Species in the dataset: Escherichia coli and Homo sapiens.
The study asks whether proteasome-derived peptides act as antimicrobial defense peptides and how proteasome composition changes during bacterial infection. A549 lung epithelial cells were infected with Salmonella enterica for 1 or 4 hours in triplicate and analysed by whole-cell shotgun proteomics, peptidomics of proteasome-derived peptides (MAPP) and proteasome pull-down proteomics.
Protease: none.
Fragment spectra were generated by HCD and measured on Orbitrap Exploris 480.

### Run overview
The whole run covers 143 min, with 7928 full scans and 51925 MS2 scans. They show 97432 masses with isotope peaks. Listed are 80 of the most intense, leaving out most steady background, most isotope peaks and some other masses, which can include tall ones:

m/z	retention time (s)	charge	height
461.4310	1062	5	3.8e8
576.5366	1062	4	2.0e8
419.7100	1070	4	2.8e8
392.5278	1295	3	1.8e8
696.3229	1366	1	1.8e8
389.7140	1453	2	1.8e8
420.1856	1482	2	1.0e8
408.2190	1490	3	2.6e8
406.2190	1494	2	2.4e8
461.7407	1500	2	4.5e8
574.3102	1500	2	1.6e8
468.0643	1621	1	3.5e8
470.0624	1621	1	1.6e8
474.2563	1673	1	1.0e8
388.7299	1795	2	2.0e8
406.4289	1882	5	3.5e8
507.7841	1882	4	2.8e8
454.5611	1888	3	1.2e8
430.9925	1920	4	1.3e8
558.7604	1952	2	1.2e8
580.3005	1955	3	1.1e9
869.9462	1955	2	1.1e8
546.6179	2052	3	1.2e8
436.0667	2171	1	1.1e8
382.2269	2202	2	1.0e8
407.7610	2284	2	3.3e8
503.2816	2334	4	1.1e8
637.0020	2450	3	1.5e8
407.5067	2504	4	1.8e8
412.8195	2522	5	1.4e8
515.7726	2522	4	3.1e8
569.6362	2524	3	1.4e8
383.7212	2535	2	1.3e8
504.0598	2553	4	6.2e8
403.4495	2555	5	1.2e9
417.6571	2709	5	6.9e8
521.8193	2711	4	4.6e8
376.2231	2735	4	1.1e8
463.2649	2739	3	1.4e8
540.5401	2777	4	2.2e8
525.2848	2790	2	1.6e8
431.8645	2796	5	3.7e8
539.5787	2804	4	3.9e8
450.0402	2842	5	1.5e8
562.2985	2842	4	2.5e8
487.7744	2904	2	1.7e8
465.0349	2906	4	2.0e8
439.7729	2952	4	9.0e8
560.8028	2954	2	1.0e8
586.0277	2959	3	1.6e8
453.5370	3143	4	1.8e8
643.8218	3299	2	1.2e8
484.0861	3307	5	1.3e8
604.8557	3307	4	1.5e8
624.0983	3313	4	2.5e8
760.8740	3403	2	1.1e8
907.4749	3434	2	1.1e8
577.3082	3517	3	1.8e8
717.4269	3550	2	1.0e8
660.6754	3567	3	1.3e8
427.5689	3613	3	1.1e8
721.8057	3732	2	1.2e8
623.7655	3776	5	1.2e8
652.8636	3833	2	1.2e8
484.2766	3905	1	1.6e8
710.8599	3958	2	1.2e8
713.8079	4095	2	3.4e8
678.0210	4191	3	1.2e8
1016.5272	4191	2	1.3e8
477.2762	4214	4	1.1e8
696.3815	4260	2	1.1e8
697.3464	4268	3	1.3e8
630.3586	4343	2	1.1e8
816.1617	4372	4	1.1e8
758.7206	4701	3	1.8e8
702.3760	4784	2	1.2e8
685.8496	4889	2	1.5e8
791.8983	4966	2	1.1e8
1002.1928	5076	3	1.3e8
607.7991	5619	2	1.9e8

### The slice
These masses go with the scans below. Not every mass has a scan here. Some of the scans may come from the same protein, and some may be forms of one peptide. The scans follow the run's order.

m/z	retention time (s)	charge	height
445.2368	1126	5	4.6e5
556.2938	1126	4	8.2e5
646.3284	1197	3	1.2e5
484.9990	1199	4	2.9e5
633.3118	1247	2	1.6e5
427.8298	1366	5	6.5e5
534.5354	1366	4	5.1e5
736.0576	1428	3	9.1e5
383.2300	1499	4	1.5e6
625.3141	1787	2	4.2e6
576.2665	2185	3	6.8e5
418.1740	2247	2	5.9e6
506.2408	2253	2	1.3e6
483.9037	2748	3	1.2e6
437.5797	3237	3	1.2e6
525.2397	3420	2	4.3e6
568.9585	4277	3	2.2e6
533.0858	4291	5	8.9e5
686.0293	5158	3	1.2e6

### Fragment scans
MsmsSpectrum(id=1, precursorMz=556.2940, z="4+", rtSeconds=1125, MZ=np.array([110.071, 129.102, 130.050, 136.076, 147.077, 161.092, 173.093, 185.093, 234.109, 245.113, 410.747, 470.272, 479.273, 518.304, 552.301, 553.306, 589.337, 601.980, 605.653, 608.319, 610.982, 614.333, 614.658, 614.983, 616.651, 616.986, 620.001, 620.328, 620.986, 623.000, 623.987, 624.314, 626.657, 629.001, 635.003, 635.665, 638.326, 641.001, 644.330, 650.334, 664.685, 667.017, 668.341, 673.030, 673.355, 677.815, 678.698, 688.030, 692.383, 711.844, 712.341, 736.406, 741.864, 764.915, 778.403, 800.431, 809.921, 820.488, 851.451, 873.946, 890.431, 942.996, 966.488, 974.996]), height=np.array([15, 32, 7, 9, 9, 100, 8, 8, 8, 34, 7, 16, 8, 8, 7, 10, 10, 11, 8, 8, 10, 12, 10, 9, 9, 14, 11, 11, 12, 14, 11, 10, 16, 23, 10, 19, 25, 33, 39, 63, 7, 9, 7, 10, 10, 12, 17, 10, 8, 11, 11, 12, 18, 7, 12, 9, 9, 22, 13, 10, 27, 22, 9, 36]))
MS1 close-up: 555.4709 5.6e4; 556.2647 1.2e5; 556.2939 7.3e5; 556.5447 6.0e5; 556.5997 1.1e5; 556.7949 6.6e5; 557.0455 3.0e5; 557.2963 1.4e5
Peak identities:
161.09 → y2
820.49 → b6
410.75 → b6^2
479.27 → b7^2
736.41 → b12^2
809.92 → b13^2
626.66 → b16^3
975.00 → b17^2
650.33 → b17^3
688.03 → b18^3
470.27 → b7-H2O^2
966.49 → b17-NH3^2
110.07 → Imm-H
136.08 → Imm-Y
Candidate: RLKMYKHSNNKAM[+15.9949]TTGAIAA (confidence 90%)
Protein: Proteasome subunit beta type-1 (PSMB1, P20618)

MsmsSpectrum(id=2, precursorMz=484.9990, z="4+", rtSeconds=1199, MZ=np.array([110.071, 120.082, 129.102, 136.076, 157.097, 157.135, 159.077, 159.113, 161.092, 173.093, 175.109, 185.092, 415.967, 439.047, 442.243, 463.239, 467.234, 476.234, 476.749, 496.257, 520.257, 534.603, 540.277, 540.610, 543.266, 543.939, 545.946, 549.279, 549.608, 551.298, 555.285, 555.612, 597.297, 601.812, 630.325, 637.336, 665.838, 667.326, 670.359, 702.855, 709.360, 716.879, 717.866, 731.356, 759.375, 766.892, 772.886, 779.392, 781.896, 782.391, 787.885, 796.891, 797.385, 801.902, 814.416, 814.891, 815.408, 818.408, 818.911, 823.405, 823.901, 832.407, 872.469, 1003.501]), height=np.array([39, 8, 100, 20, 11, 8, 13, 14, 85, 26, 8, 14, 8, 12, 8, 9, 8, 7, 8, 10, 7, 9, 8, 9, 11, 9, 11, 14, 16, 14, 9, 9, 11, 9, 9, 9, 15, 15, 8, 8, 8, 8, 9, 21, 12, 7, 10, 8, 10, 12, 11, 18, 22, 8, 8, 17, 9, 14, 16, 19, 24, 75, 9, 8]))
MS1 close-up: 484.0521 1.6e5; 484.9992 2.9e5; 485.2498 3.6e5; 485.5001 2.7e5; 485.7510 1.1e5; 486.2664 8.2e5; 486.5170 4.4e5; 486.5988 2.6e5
Compared with scan 1, this peptide measures about 285.18 Da lighter. The peaks in common include that scan's y2. Moved by the same mass, divided by the ion's charge: that scan's b13^2 to 667.33 (b11^2 here), b17^2 to 832.41 (b15^2 here).
Peak identities:
161.09 → y2
551.30 → b4
601.81 → b10^2
667.33 → b11^2
717.87 → b12^2
796.89 → b14^2
832.41 → b15^2
670.36 → b5-H2O
759.38 → b13-H2O^2
787.89 → b14-H2O^2
823.41 → b15-H2O^2
823.90 → b15-NH3^2
467.23 → internal KHSN
110.07 → Imm-H
136.08 → Imm-Y
797.39 → b14^2 isotope
Candidate: KMYKHSNNKAMTTGAIAA (confidence 90%)
Protein: Proteasome subunit beta type-1 (PSMB1, P20618)

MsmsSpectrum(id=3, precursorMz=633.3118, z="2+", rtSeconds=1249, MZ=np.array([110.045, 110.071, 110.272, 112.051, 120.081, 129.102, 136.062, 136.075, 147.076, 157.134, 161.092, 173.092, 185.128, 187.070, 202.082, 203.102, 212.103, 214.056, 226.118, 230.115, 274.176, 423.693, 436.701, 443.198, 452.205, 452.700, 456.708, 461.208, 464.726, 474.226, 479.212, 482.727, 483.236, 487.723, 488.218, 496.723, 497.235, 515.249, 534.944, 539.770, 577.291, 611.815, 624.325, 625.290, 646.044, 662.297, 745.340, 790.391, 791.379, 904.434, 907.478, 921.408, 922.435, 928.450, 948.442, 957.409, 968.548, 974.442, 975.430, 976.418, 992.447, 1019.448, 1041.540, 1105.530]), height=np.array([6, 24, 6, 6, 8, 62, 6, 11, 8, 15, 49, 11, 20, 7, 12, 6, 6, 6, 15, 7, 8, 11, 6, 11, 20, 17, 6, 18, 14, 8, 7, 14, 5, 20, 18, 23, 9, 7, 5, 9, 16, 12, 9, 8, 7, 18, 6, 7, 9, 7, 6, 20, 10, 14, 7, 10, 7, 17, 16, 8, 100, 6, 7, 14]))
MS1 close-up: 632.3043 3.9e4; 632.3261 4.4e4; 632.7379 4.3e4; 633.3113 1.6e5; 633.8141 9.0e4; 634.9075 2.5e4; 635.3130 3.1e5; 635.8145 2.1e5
Compared with scan 2, this peptide measures about 671.36 Da lighter. The peaks in common include scan 2's y2. Shifted by that mass, divided by the ion's charge: that scan's b14^2 to 461.21 (b9^2 here), b15^2 to 496.72 (b10^2 here).
Peak identities:
161.09 → y2
274.18 → y3
202.08 → b2
662.30 → b6
921.41 → b9
461.21 → b9^2
992.45 → b10
496.72 → b10^2
1105.53 → b11
423.69 → b8-H2O^2
452.21 → b9-H2O^2
452.70 → b9-NH3^2
928.45 → b10-CH4SO
974.44 → b10-H2O
487.72 → b10-H2O^2
488.22 → b10-NH3^2
157.13 → internal AI-CO
185.13 → internal AI
203.10 → internal TT
212.10 → internal TGA-H2O
230.12 → internal TGA
Candidate: SNNKAM[+15.9949]TTGAIAA (confidence 99%)
Protein: Proteasome subunit beta type-1 (PSMB1, P20618)

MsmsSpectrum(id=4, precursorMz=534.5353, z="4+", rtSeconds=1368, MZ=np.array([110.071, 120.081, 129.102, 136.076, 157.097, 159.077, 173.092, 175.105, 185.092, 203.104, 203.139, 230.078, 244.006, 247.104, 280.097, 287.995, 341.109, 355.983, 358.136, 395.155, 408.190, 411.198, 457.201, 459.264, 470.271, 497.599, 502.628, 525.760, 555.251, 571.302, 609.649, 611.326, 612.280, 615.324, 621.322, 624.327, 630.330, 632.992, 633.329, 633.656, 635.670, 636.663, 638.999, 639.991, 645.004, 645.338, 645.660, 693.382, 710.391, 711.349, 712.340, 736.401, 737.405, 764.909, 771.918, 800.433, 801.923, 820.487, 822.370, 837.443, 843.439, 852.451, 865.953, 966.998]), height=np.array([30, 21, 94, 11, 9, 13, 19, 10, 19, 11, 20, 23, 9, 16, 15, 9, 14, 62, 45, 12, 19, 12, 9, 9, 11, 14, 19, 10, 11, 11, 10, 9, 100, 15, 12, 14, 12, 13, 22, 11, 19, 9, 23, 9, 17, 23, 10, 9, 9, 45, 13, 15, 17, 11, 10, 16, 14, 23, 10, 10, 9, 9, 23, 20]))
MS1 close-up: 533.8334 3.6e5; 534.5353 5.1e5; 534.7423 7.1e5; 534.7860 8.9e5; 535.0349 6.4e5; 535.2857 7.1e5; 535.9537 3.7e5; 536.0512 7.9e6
Relative to scan 1, this peptide measures about 87.03 Da lighter. Shared peaks include that scan's b6 and b12^2. Shifted by that mass, divided by the ion's charge: that scan's b17^3 to 621.32 (b16^3 here).
Peak identities:
203.14 → y2
820.49 → b6
736.40 → b12^2
801.92 → b13^2
852.45 → b14^2
621.32 → b16^3
967.00 → b17^2
645.00 → b17^3
470.27 → b7-H2O^2
571.30 → b9-NH3^2
843.44 → b14-H2O^2
110.07 → Imm-H
136.08 → Imm-Y
645.34 → b17^3 isotope
Candidate: RLKMYKHSNNKAMTTGAIA (confidence 90%)
Protein: Proteasome subunit beta type-1 (PSMB1, P20618)

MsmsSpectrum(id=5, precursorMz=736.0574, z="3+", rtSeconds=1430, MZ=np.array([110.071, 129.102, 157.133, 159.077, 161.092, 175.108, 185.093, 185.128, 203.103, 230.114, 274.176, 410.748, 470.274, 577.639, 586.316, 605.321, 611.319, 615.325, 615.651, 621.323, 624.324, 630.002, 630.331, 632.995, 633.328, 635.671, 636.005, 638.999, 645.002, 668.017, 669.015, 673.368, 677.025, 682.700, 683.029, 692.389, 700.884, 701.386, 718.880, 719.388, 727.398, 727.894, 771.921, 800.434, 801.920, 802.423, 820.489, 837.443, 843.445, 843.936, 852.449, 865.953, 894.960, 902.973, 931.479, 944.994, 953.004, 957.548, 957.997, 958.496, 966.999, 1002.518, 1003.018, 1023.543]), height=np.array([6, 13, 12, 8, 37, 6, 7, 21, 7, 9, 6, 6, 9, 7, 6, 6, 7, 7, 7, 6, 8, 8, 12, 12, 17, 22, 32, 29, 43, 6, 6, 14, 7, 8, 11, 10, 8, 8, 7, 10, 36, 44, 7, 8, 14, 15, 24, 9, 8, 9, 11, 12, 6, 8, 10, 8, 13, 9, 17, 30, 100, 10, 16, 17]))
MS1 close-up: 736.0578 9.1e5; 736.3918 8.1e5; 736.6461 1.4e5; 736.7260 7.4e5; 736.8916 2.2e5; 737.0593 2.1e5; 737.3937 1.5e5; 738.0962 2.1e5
Against scan 1, the neutral mass is about 16.00 Da lighter. Shared peaks include that scan's b6, b6^2 and y2. Moved by the same mass, divided by the ion's charge: scan 1's b13^2 to 801.92, b17^2 to 967.00.
Peak identities:
161.09 → y2
274.18 → y3
692.39 → b5
820.49 → b6
410.75 → b6^2
957.55 → b7
700.88 → b11^2
801.92 → b13^2
852.45 → b14^2
902.97 → b15^2
931.48 → b16^2
967.00 → b17^2
1023.54 → b18^2
586.32 → y7-H2O
470.27 → b7-H2O^2
727.40 → b12-H2O^2
727.89 → b12-NH3^2
843.45 → b14-H2O^2
843.94 → b14-NH3^2
958.00 → b17-H2O^2
958.50 → b17-NH3^2
157.13 → internal AI-CO
159.08 → internal TG
175.11 → internal TT-CO
185.09 → internal TT-H2O
185.13 → internal AI
203.10 → internal TT
230.11 → internal TGA
110.07 → Imm-H
701.39 → b11^2 isotope
802.42 → b13^2 isotope
Candidate: RLKMYKHSNNKAMTTGAIAA (confidence 99%)
Protein: Proteasome subunit beta type-1 (PSMB1, P20618)

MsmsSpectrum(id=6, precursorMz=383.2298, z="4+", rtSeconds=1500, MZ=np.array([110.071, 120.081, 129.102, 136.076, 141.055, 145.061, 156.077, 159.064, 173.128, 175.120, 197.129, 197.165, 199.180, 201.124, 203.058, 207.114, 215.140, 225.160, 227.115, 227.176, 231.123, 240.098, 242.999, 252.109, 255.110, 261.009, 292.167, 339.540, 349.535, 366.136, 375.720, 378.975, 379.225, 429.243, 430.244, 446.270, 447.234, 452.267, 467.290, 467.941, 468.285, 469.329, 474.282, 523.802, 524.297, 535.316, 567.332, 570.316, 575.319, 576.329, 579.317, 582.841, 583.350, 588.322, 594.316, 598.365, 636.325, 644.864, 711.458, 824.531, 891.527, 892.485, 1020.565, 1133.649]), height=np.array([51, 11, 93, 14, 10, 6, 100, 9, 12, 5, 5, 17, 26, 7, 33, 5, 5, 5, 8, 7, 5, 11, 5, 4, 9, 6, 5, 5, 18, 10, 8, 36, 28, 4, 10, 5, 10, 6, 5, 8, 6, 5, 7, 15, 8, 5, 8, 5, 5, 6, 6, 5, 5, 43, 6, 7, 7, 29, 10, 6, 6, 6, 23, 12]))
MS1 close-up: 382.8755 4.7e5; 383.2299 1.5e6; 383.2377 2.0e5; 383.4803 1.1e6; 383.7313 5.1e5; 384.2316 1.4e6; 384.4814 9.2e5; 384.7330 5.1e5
Peak identities:
156.08 → y1
447.23 → y3
523.80 → y8^2
349.54 → y8^3
588.32 → y9^2
644.86 → y10^2
430.24 → y10^3
467.94 → y11^3
711.46 → b6
824.53 → b7
579.32 → y9-H2O^2
225.16 → b2-NH3
467.29 → b4-NH3
378.98 → parent-NH3^4
199.18 → internal II-CO
227.18 → internal II
292.17 → internal YK
110.07 → Imm-H
136.08 → Imm-Y
379.23 → parent-NH3^4 isotope
Candidate: KIIEARLKMYKH (confidence 99%)
Protein: Proteasome subunit beta type-1 (PSMB1, P20618)

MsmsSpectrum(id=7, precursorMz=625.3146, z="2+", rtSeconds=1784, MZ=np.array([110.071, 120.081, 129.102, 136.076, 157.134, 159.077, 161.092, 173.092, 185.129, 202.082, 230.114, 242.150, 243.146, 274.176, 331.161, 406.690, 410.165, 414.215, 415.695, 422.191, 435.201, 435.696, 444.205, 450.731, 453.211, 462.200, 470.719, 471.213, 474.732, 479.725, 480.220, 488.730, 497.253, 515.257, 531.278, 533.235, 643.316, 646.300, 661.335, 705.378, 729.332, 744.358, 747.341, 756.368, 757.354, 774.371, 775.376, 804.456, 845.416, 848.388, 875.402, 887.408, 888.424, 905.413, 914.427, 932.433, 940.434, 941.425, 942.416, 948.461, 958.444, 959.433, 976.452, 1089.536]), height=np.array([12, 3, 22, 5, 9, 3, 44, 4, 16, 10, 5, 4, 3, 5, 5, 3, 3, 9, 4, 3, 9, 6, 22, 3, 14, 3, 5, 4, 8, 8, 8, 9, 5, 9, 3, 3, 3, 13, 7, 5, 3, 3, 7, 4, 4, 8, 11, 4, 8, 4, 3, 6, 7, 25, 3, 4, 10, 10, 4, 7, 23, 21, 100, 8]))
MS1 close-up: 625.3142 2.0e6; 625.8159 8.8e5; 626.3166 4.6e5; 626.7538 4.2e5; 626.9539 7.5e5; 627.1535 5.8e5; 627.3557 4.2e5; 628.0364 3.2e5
Compared with scan 3, this peptide measures about 15.99 Da lighter. The peaks in common include scan 3's b2, y2 and y3. Moved by the same mass, divided by the ion's charge: that scan's b6 to 646.30, b9 to 905.41, b9^2 to 453.21, b10 to 976.45, b10^2 to 488.73.
Peak identities:
161.09 → y2
274.18 → y3
202.08 → b2
515.26 → b5
646.30 → b6
747.34 → b7
848.39 → b8
905.41 → b9
453.21 → b9^2
976.45 → b10
488.73 → b10^2
1089.54 → b11
729.33 → b7-H2O
415.70 → b8-H2O^2
887.41 → b9-H2O
444.21 → b9-H2O^2
958.44 → b10-H2O
959.43 → b10-NH3
479.73 → b10-H2O^2
480.22 → b10-NH3^2
948.46 → a10
157.13 → internal AI-CO
159.08 → internal TG
185.13 → internal AI
230.11 → internal TGA
242.15 → internal GAI
243.15 → internal NK
331.16 → internal TTGA
Candidate: SNNKAMTTGAIAA (confidence 99%)
Protein: Proteasome subunit beta type-1 (PSMB1, P20618)

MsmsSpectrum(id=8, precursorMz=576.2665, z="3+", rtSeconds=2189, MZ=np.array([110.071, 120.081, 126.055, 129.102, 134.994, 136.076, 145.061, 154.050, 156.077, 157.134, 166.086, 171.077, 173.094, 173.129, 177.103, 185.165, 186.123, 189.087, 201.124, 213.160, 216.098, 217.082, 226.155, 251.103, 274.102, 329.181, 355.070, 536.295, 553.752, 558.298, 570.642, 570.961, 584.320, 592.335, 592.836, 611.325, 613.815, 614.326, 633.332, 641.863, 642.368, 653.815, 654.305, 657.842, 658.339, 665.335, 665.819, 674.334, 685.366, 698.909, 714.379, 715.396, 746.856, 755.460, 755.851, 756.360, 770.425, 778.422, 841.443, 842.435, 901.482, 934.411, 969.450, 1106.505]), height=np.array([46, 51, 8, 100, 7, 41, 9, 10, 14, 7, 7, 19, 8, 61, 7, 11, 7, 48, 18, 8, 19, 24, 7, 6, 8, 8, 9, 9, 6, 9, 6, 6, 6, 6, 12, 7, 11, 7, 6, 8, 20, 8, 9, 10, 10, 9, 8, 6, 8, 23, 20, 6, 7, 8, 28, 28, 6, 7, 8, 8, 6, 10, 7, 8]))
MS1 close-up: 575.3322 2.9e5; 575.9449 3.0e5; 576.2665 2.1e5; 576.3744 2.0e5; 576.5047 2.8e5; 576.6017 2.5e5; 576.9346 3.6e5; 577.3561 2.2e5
Peak identities:
969.45 → y8
1106.51 → y9
553.75 → y9^2
653.82 → y11^2
755.85 → y13^2
217.08 → b2
274.10 → b3
746.86 → y13-H2O^2
189.09 → a2
110.07 → Imm-H
120.08 → Imm-F
136.08 → Imm-Y
Candidate: SEGFSIHTRDSPKCY (confidence 90%)
Protein: Proteasome subunit beta type-1 (PSMB1, P20618)

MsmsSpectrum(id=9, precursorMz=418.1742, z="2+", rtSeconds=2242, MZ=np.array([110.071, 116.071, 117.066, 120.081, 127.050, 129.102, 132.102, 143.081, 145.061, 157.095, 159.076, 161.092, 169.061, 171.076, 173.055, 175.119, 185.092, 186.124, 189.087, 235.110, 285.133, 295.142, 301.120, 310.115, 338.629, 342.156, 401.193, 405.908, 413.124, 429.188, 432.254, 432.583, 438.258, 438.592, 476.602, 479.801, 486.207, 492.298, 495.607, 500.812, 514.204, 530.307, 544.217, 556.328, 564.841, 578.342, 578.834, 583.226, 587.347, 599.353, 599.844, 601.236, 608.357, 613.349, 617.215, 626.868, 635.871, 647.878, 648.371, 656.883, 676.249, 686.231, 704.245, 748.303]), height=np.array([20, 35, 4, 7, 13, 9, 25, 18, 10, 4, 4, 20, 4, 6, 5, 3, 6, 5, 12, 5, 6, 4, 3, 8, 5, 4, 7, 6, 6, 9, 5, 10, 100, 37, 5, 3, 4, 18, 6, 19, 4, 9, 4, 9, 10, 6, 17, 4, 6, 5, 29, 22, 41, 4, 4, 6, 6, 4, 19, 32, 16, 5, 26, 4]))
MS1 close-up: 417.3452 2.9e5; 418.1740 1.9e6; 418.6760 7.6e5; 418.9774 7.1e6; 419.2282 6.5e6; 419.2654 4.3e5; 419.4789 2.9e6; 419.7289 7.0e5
Peak identities:
132.10 → y1
235.11 → y2
544.22 → y5
748.30 → y7
145.06 → b2
429.19 → b4
486.21 → b5
601.24 → b6
301.12 → b6^2
704.25 → b7
127.05 → b2-H2O
583.23 → b6-H2O
686.23 → b7-H2O
117.07 → a2
401.19 → a4
676.25 → a7
310.12 → internal HGD
342.16 → internal GFH
413.12 → internal HGDC
110.07 → Imm-H
120.08 → Imm-F
Candidate: SGFHGDCL (confidence 98%)
Protein: Proteasome subunit beta type-1 (PSMB1, P20618)

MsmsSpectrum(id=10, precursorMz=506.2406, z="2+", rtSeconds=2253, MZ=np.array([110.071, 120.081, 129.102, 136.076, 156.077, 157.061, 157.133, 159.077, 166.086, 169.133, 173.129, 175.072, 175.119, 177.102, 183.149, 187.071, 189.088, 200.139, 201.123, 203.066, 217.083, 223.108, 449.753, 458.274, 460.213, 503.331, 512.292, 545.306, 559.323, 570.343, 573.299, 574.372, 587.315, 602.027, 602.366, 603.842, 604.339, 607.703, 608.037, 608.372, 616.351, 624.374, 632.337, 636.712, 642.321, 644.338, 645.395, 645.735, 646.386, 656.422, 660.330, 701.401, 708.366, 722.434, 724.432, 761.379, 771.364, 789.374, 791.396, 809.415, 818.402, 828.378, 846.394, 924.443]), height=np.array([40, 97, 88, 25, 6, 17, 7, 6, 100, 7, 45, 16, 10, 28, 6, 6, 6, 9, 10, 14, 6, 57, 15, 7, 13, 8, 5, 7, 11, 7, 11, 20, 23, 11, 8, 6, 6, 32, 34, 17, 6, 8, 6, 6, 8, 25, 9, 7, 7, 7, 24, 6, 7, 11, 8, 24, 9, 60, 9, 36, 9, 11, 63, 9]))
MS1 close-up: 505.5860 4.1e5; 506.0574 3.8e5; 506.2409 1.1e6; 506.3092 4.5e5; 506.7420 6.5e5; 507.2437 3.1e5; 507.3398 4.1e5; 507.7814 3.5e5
Peak identities:
166.09 → y1
223.11 → y2
708.37 → y6
809.42 → y7
924.44 → y8
203.07 → b2
460.21 → b4
573.30 → b5
660.33 → b6
789.37 → b7
846.39 → b8
642.32 → b6-H2O
771.36 → b7-H2O
828.38 → b8-H2O
175.07 → a2
545.31 → a5
632.34 → a6
761.38 → a7
818.40 → a8
159.08 → internal EG-CO
173.13 → internal LS-CO
187.07 → internal EG
189.09 → internal DT-CO
201.12 → internal LS
217.08 → internal DT
458.27 → internal TRLS
120.08 → Imm-F
Candidate: SDTRLSEGF (confidence 99%)
Protein: Proteasome subunit beta type-1 (PSMB1, P20618)

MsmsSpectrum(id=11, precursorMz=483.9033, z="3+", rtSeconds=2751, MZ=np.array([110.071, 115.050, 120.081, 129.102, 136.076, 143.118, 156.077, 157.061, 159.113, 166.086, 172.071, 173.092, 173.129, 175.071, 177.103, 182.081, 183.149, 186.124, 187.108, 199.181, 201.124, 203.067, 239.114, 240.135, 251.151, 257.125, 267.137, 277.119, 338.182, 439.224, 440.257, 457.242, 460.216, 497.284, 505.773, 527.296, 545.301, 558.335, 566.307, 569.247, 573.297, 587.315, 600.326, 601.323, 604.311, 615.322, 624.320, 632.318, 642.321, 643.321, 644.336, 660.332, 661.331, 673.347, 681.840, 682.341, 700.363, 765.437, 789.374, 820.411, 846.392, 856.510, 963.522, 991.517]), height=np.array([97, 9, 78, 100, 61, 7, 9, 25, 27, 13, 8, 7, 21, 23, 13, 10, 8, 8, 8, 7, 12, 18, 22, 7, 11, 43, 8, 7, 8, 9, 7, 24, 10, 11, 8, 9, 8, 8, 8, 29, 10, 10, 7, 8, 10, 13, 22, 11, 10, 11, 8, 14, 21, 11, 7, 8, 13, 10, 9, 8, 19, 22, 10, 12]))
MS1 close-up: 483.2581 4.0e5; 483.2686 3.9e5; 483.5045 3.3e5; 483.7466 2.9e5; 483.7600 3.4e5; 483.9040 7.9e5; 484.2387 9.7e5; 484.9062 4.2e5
Relative to scan 10, this peptide measures about 438.22 Da heavier. The peaks in common include that scan's b2, b4, b5, b6, b7 and b8. Shifted by that mass: that scan's y1 to 604.31 (y5 here), y2 to 661.33 (y6 here).
Peak identities:
257.13 → y2
457.24 → y4
604.31 → y5
661.33 → y6
624.32 → y11^2
681.84 → y12^2
203.07 → b2
460.22 → b4
573.30 → b5
660.33 → b6
789.37 → b7
846.39 → b8
239.11 → y2-H2O
643.32 → y6-H2O
615.32 → y11-H2O^2
642.32 → b6-H2O
175.07 → a2
545.30 → a5
173.13 → internal LS-CO
201.12 → internal LS
251.15 → internal IH
338.18 → internal SIH
110.07 → Imm-H
120.08 → Imm-F
682.34 → y12^2 isotope
Candidate: SDTRLSEGFSIHT (confidence 99%)
Protein: Proteasome subunit beta type-1 (PSMB1, P20618)

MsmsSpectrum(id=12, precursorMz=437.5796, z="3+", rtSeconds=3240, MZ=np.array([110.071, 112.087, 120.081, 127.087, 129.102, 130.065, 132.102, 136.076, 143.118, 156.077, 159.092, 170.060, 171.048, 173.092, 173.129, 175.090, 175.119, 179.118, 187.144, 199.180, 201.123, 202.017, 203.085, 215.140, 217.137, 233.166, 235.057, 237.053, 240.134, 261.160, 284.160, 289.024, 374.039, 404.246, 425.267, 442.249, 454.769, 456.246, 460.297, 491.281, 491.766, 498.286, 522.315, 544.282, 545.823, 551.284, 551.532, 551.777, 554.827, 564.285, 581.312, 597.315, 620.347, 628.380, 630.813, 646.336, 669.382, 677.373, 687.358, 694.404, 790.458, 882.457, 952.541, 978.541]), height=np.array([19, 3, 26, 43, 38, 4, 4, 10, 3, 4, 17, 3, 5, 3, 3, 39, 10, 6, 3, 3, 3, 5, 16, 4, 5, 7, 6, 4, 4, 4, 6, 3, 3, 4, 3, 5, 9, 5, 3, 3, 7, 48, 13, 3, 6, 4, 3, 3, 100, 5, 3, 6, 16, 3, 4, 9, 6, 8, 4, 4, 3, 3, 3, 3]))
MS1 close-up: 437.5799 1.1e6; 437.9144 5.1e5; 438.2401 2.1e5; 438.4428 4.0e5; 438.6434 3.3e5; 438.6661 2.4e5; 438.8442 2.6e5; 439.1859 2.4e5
Peak identities:
175.12 → y1
581.31 → y4
694.40 → y5
404.25 → y6^2
454.77 → y7^2
498.29 → y8^2
554.83 → y9^2
620.35 → y10^2
203.09 → b2
564.29 → y4-NH3
677.37 → y5-NH3
790.46 → y6-NH3
978.54 → y8-NH3
545.82 → y9-H2O^2
175.09 → a2
173.13 → internal LS-CO
187.14 → internal TI-CO
201.12 → internal LS
215.14 → internal TI
112.09 → Imm-R-NH3
136.08 → Imm-Y
Candidate: AMLSTILYSRR (confidence 99%)
Protein: Proteasome subunit beta type-1 (PSMB1, P20618)

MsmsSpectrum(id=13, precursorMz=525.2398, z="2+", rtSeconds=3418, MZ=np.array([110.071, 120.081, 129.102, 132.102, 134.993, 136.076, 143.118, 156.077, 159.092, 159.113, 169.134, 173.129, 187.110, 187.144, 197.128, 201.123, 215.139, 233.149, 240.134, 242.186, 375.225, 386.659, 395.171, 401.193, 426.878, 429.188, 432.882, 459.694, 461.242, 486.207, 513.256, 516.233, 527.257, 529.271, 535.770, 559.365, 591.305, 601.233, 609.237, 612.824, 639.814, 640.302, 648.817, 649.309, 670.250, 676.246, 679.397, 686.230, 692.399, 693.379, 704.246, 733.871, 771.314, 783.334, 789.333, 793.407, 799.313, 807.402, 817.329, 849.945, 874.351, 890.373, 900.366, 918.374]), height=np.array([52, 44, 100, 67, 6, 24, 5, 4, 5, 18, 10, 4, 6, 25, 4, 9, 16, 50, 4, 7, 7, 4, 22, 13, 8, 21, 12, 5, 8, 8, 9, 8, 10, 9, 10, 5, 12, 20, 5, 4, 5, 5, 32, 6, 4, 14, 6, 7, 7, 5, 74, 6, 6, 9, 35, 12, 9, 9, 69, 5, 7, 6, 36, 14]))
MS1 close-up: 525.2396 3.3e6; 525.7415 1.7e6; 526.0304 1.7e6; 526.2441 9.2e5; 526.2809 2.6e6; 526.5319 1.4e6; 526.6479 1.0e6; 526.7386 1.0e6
Compared with scan 9, this peptide measures about 214.13 Da heavier. The peaks in common include scan 9's b4, b5, b6, b7 and y1.
Peak identities:
132.10 → y1
233.15 → y2
429.19 → b4
486.21 → b5
601.23 → b6
704.25 → b7
817.33 → b8
918.37 → b9
459.69 → b9^2
215.14 → y2-H2O
686.23 → b7-H2O
799.31 → b8-H2O
900.37 → b9-H2O
401.19 → a4
676.25 → a7
789.33 → a8
516.23 → parent-H2O^2
110.07 → Imm-H
120.08 → Imm-F
Candidate: SGFHGDCLTL (confidence 99%)
Protein: Proteasome subunit beta type-1 (PSMB1, P20618)

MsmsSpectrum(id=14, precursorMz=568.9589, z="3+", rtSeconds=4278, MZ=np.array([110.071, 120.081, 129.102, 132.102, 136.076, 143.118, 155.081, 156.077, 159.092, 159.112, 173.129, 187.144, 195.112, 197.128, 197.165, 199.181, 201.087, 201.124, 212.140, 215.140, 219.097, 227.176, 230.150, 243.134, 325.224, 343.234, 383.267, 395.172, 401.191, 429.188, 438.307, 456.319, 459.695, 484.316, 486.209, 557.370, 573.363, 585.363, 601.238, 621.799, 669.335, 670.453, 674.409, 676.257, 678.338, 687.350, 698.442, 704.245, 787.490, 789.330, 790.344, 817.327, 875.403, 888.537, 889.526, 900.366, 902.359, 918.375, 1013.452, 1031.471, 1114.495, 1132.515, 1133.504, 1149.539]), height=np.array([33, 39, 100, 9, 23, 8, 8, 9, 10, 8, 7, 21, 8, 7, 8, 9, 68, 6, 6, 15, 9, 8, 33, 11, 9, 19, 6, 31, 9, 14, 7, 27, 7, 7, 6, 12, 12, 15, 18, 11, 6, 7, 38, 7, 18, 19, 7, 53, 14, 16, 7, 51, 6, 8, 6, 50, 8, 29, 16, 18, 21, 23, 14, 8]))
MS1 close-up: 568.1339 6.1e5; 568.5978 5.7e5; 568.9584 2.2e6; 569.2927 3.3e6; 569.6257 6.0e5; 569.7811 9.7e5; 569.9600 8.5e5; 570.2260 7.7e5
Against scan 13, this peptide measures about 655.39 Da heavier. Shared peaks include that scan's b4, b5, b6, b7, b8, b9 and b9^2. Shifted by that mass: that scan's y1 to 787.49 (y7 here), y2 to 888.54 (y8 here).
Peak identities:
219.10 → y2
573.36 → y5
674.41 → y6
787.49 → y7
888.54 → y8
429.19 → b4
486.21 → b5
601.24 → b6
704.25 → b7
817.33 → b8
918.38 → b9
459.70 → b9^2
1031.47 → b10
1132.52 → b11
687.35 → b13^2
201.09 → y2-H2O
900.37 → b9-H2O
1013.45 → b10-H2O
1114.50 → b11-H2O
621.80 → b12-H2O^2
678.34 → b13-H2O^2
401.19 → a4
789.33 → a8
187.14 → internal LT-CO
197.13 → internal LT-H2O
199.18 → internal II-CO
212.14 → internal TK-H2O
215.14 → internal LT
227.18 → internal II
230.15 → internal TK
243.13 → internal IE
325.22 → internal LTK-H2O
343.23 → internal LTK
456.32 → internal LTKI
484.32 → internal KIIE
110.07 → Imm-H
120.08 → Imm-F
Candidate: SGFHGDCLTLTKIIEA (confidence 99%)
Protein: Proteasome subunit beta type-1 (PSMB1, P20618)

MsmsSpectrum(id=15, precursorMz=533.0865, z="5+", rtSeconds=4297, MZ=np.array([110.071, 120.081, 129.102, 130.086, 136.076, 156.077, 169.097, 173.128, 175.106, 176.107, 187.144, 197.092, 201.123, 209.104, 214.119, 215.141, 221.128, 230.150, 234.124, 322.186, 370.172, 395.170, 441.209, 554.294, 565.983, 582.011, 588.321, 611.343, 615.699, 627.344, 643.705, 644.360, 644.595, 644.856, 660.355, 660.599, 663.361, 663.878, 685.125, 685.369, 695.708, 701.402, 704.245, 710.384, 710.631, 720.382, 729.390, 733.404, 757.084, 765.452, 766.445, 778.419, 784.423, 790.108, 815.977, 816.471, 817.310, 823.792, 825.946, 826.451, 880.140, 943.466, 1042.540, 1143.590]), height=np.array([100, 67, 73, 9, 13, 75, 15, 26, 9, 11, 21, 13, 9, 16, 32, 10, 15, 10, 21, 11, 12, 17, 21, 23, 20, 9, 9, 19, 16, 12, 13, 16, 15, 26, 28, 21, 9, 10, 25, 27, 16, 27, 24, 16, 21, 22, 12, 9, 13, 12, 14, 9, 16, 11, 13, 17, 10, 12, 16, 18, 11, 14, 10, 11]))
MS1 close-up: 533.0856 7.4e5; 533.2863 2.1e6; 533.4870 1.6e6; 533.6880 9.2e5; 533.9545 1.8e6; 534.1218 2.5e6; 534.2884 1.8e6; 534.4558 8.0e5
Peak identities:
156.08 → y1
588.32 → y9^2
701.40 → y11^2
765.45 → y12^2
815.98 → y13^2
582.01 → y14^3
615.70 → y15^3
704.25 → b7
110.07 → Imm-H
120.08 → Imm-F
136.08 → Imm-Y
816.47 → y13^2 isotope
Candidate: SGFHGDCLTLTKIIEARLKMYKH (confidence 90%)
Protein: Proteasome subunit beta type-1 (PSMB1, P20618)

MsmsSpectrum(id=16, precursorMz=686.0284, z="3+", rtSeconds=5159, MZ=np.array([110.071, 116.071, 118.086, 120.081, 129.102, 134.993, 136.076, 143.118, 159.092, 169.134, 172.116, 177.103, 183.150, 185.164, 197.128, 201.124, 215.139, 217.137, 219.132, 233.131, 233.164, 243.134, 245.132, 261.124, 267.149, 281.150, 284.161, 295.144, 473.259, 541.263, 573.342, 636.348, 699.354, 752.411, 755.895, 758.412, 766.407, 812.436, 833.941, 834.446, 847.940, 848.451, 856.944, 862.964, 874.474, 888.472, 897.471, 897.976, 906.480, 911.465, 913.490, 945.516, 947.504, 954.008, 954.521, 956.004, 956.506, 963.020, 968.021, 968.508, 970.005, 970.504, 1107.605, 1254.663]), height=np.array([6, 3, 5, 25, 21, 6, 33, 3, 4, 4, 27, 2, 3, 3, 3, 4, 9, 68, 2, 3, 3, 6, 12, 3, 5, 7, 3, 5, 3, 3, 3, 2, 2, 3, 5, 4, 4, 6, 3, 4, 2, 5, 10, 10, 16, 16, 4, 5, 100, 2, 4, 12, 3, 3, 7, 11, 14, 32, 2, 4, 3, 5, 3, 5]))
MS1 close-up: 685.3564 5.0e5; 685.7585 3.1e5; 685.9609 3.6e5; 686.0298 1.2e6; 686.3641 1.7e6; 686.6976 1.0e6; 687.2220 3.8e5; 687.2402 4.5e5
Peak identities:
118.09 → y1
281.15 → y2
541.26 → y4
699.35 → y10^2
755.90 → y11^2
812.44 → y12^2
862.96 → y13^2
906.48 → y14^2
963.02 → y15^2
245.13 → b2
758.41 → b12^2
888.47 → b14^2
970.01 → b15^2
897.47 → y14-H2O^2
954.01 → y15-H2O^2
217.14 → a2
197.13 → internal TI-H2O
201.12 → internal LS
215.14 → internal TI
233.13 → internal PY-CO
261.12 → internal PY
267.15 → internal FF-CO
295.14 → internal FF
120.08 → Imm-F
136.08 → Imm-Y
897.98 → y14-H2O^2 isotope
970.50 → b15^2 isotope
Candidate: MLSTILYSRRFFPYYV (confidence 99%)
Protein: Proteasome subunit beta type-1 (PSMB1, P20618)

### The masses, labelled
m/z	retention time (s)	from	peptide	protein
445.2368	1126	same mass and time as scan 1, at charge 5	RLKMYKHSNNKAM[+15.9949]TTGAIAA	PSMB1
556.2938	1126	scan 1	RLKMYKHSNNKAM[+15.9949]TTGAIAA	PSMB1
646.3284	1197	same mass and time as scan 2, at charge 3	KMYKHSNNKAMTTGAIAA	PSMB1
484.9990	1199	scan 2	KMYKHSNNKAMTTGAIAA	PSMB1
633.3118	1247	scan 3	SNNKAM[+15.9949]TTGAIAA	PSMB1
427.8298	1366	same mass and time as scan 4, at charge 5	RLKMYKHSNNKAMTTGAIA	PSMB1
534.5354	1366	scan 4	RLKMYKHSNNKAMTTGAIA	PSMB1
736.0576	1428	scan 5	RLKMYKHSNNKAMTTGAIAA	PSMB1
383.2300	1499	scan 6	KIIEARLKMYKH	PSMB1
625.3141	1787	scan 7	SNNKAMTTGAIAA	PSMB1
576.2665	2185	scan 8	SEGFSIHTRDSPKCY	PSMB1
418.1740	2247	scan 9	SGFHGDCL	PSMB1
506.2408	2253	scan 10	SDTRLSEGF	PSMB1
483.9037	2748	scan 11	SDTRLSEGFSIHT	PSMB1
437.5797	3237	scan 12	AMLSTILYSRR	PSMB1
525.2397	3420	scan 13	SGFHGDCLTL	PSMB1
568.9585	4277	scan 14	SGFHGDCLTLTKIIEA	PSMB1
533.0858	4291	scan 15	SGFHGDCLTLTKIIEARLKMYKH	PSMB1
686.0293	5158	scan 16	MLSTILYSRRFFPYYV	PSMB1

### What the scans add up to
- Scans 1, 2, 3, 4, 5, 6, 7, 8, 9, 10, 11, 12, 13, 14, 15 and 16: 14 peptides of Proteasome subunit beta type-1 (PSMB1, P20618). These scans cover residues 53-72 and 83-134 of its 241 residues.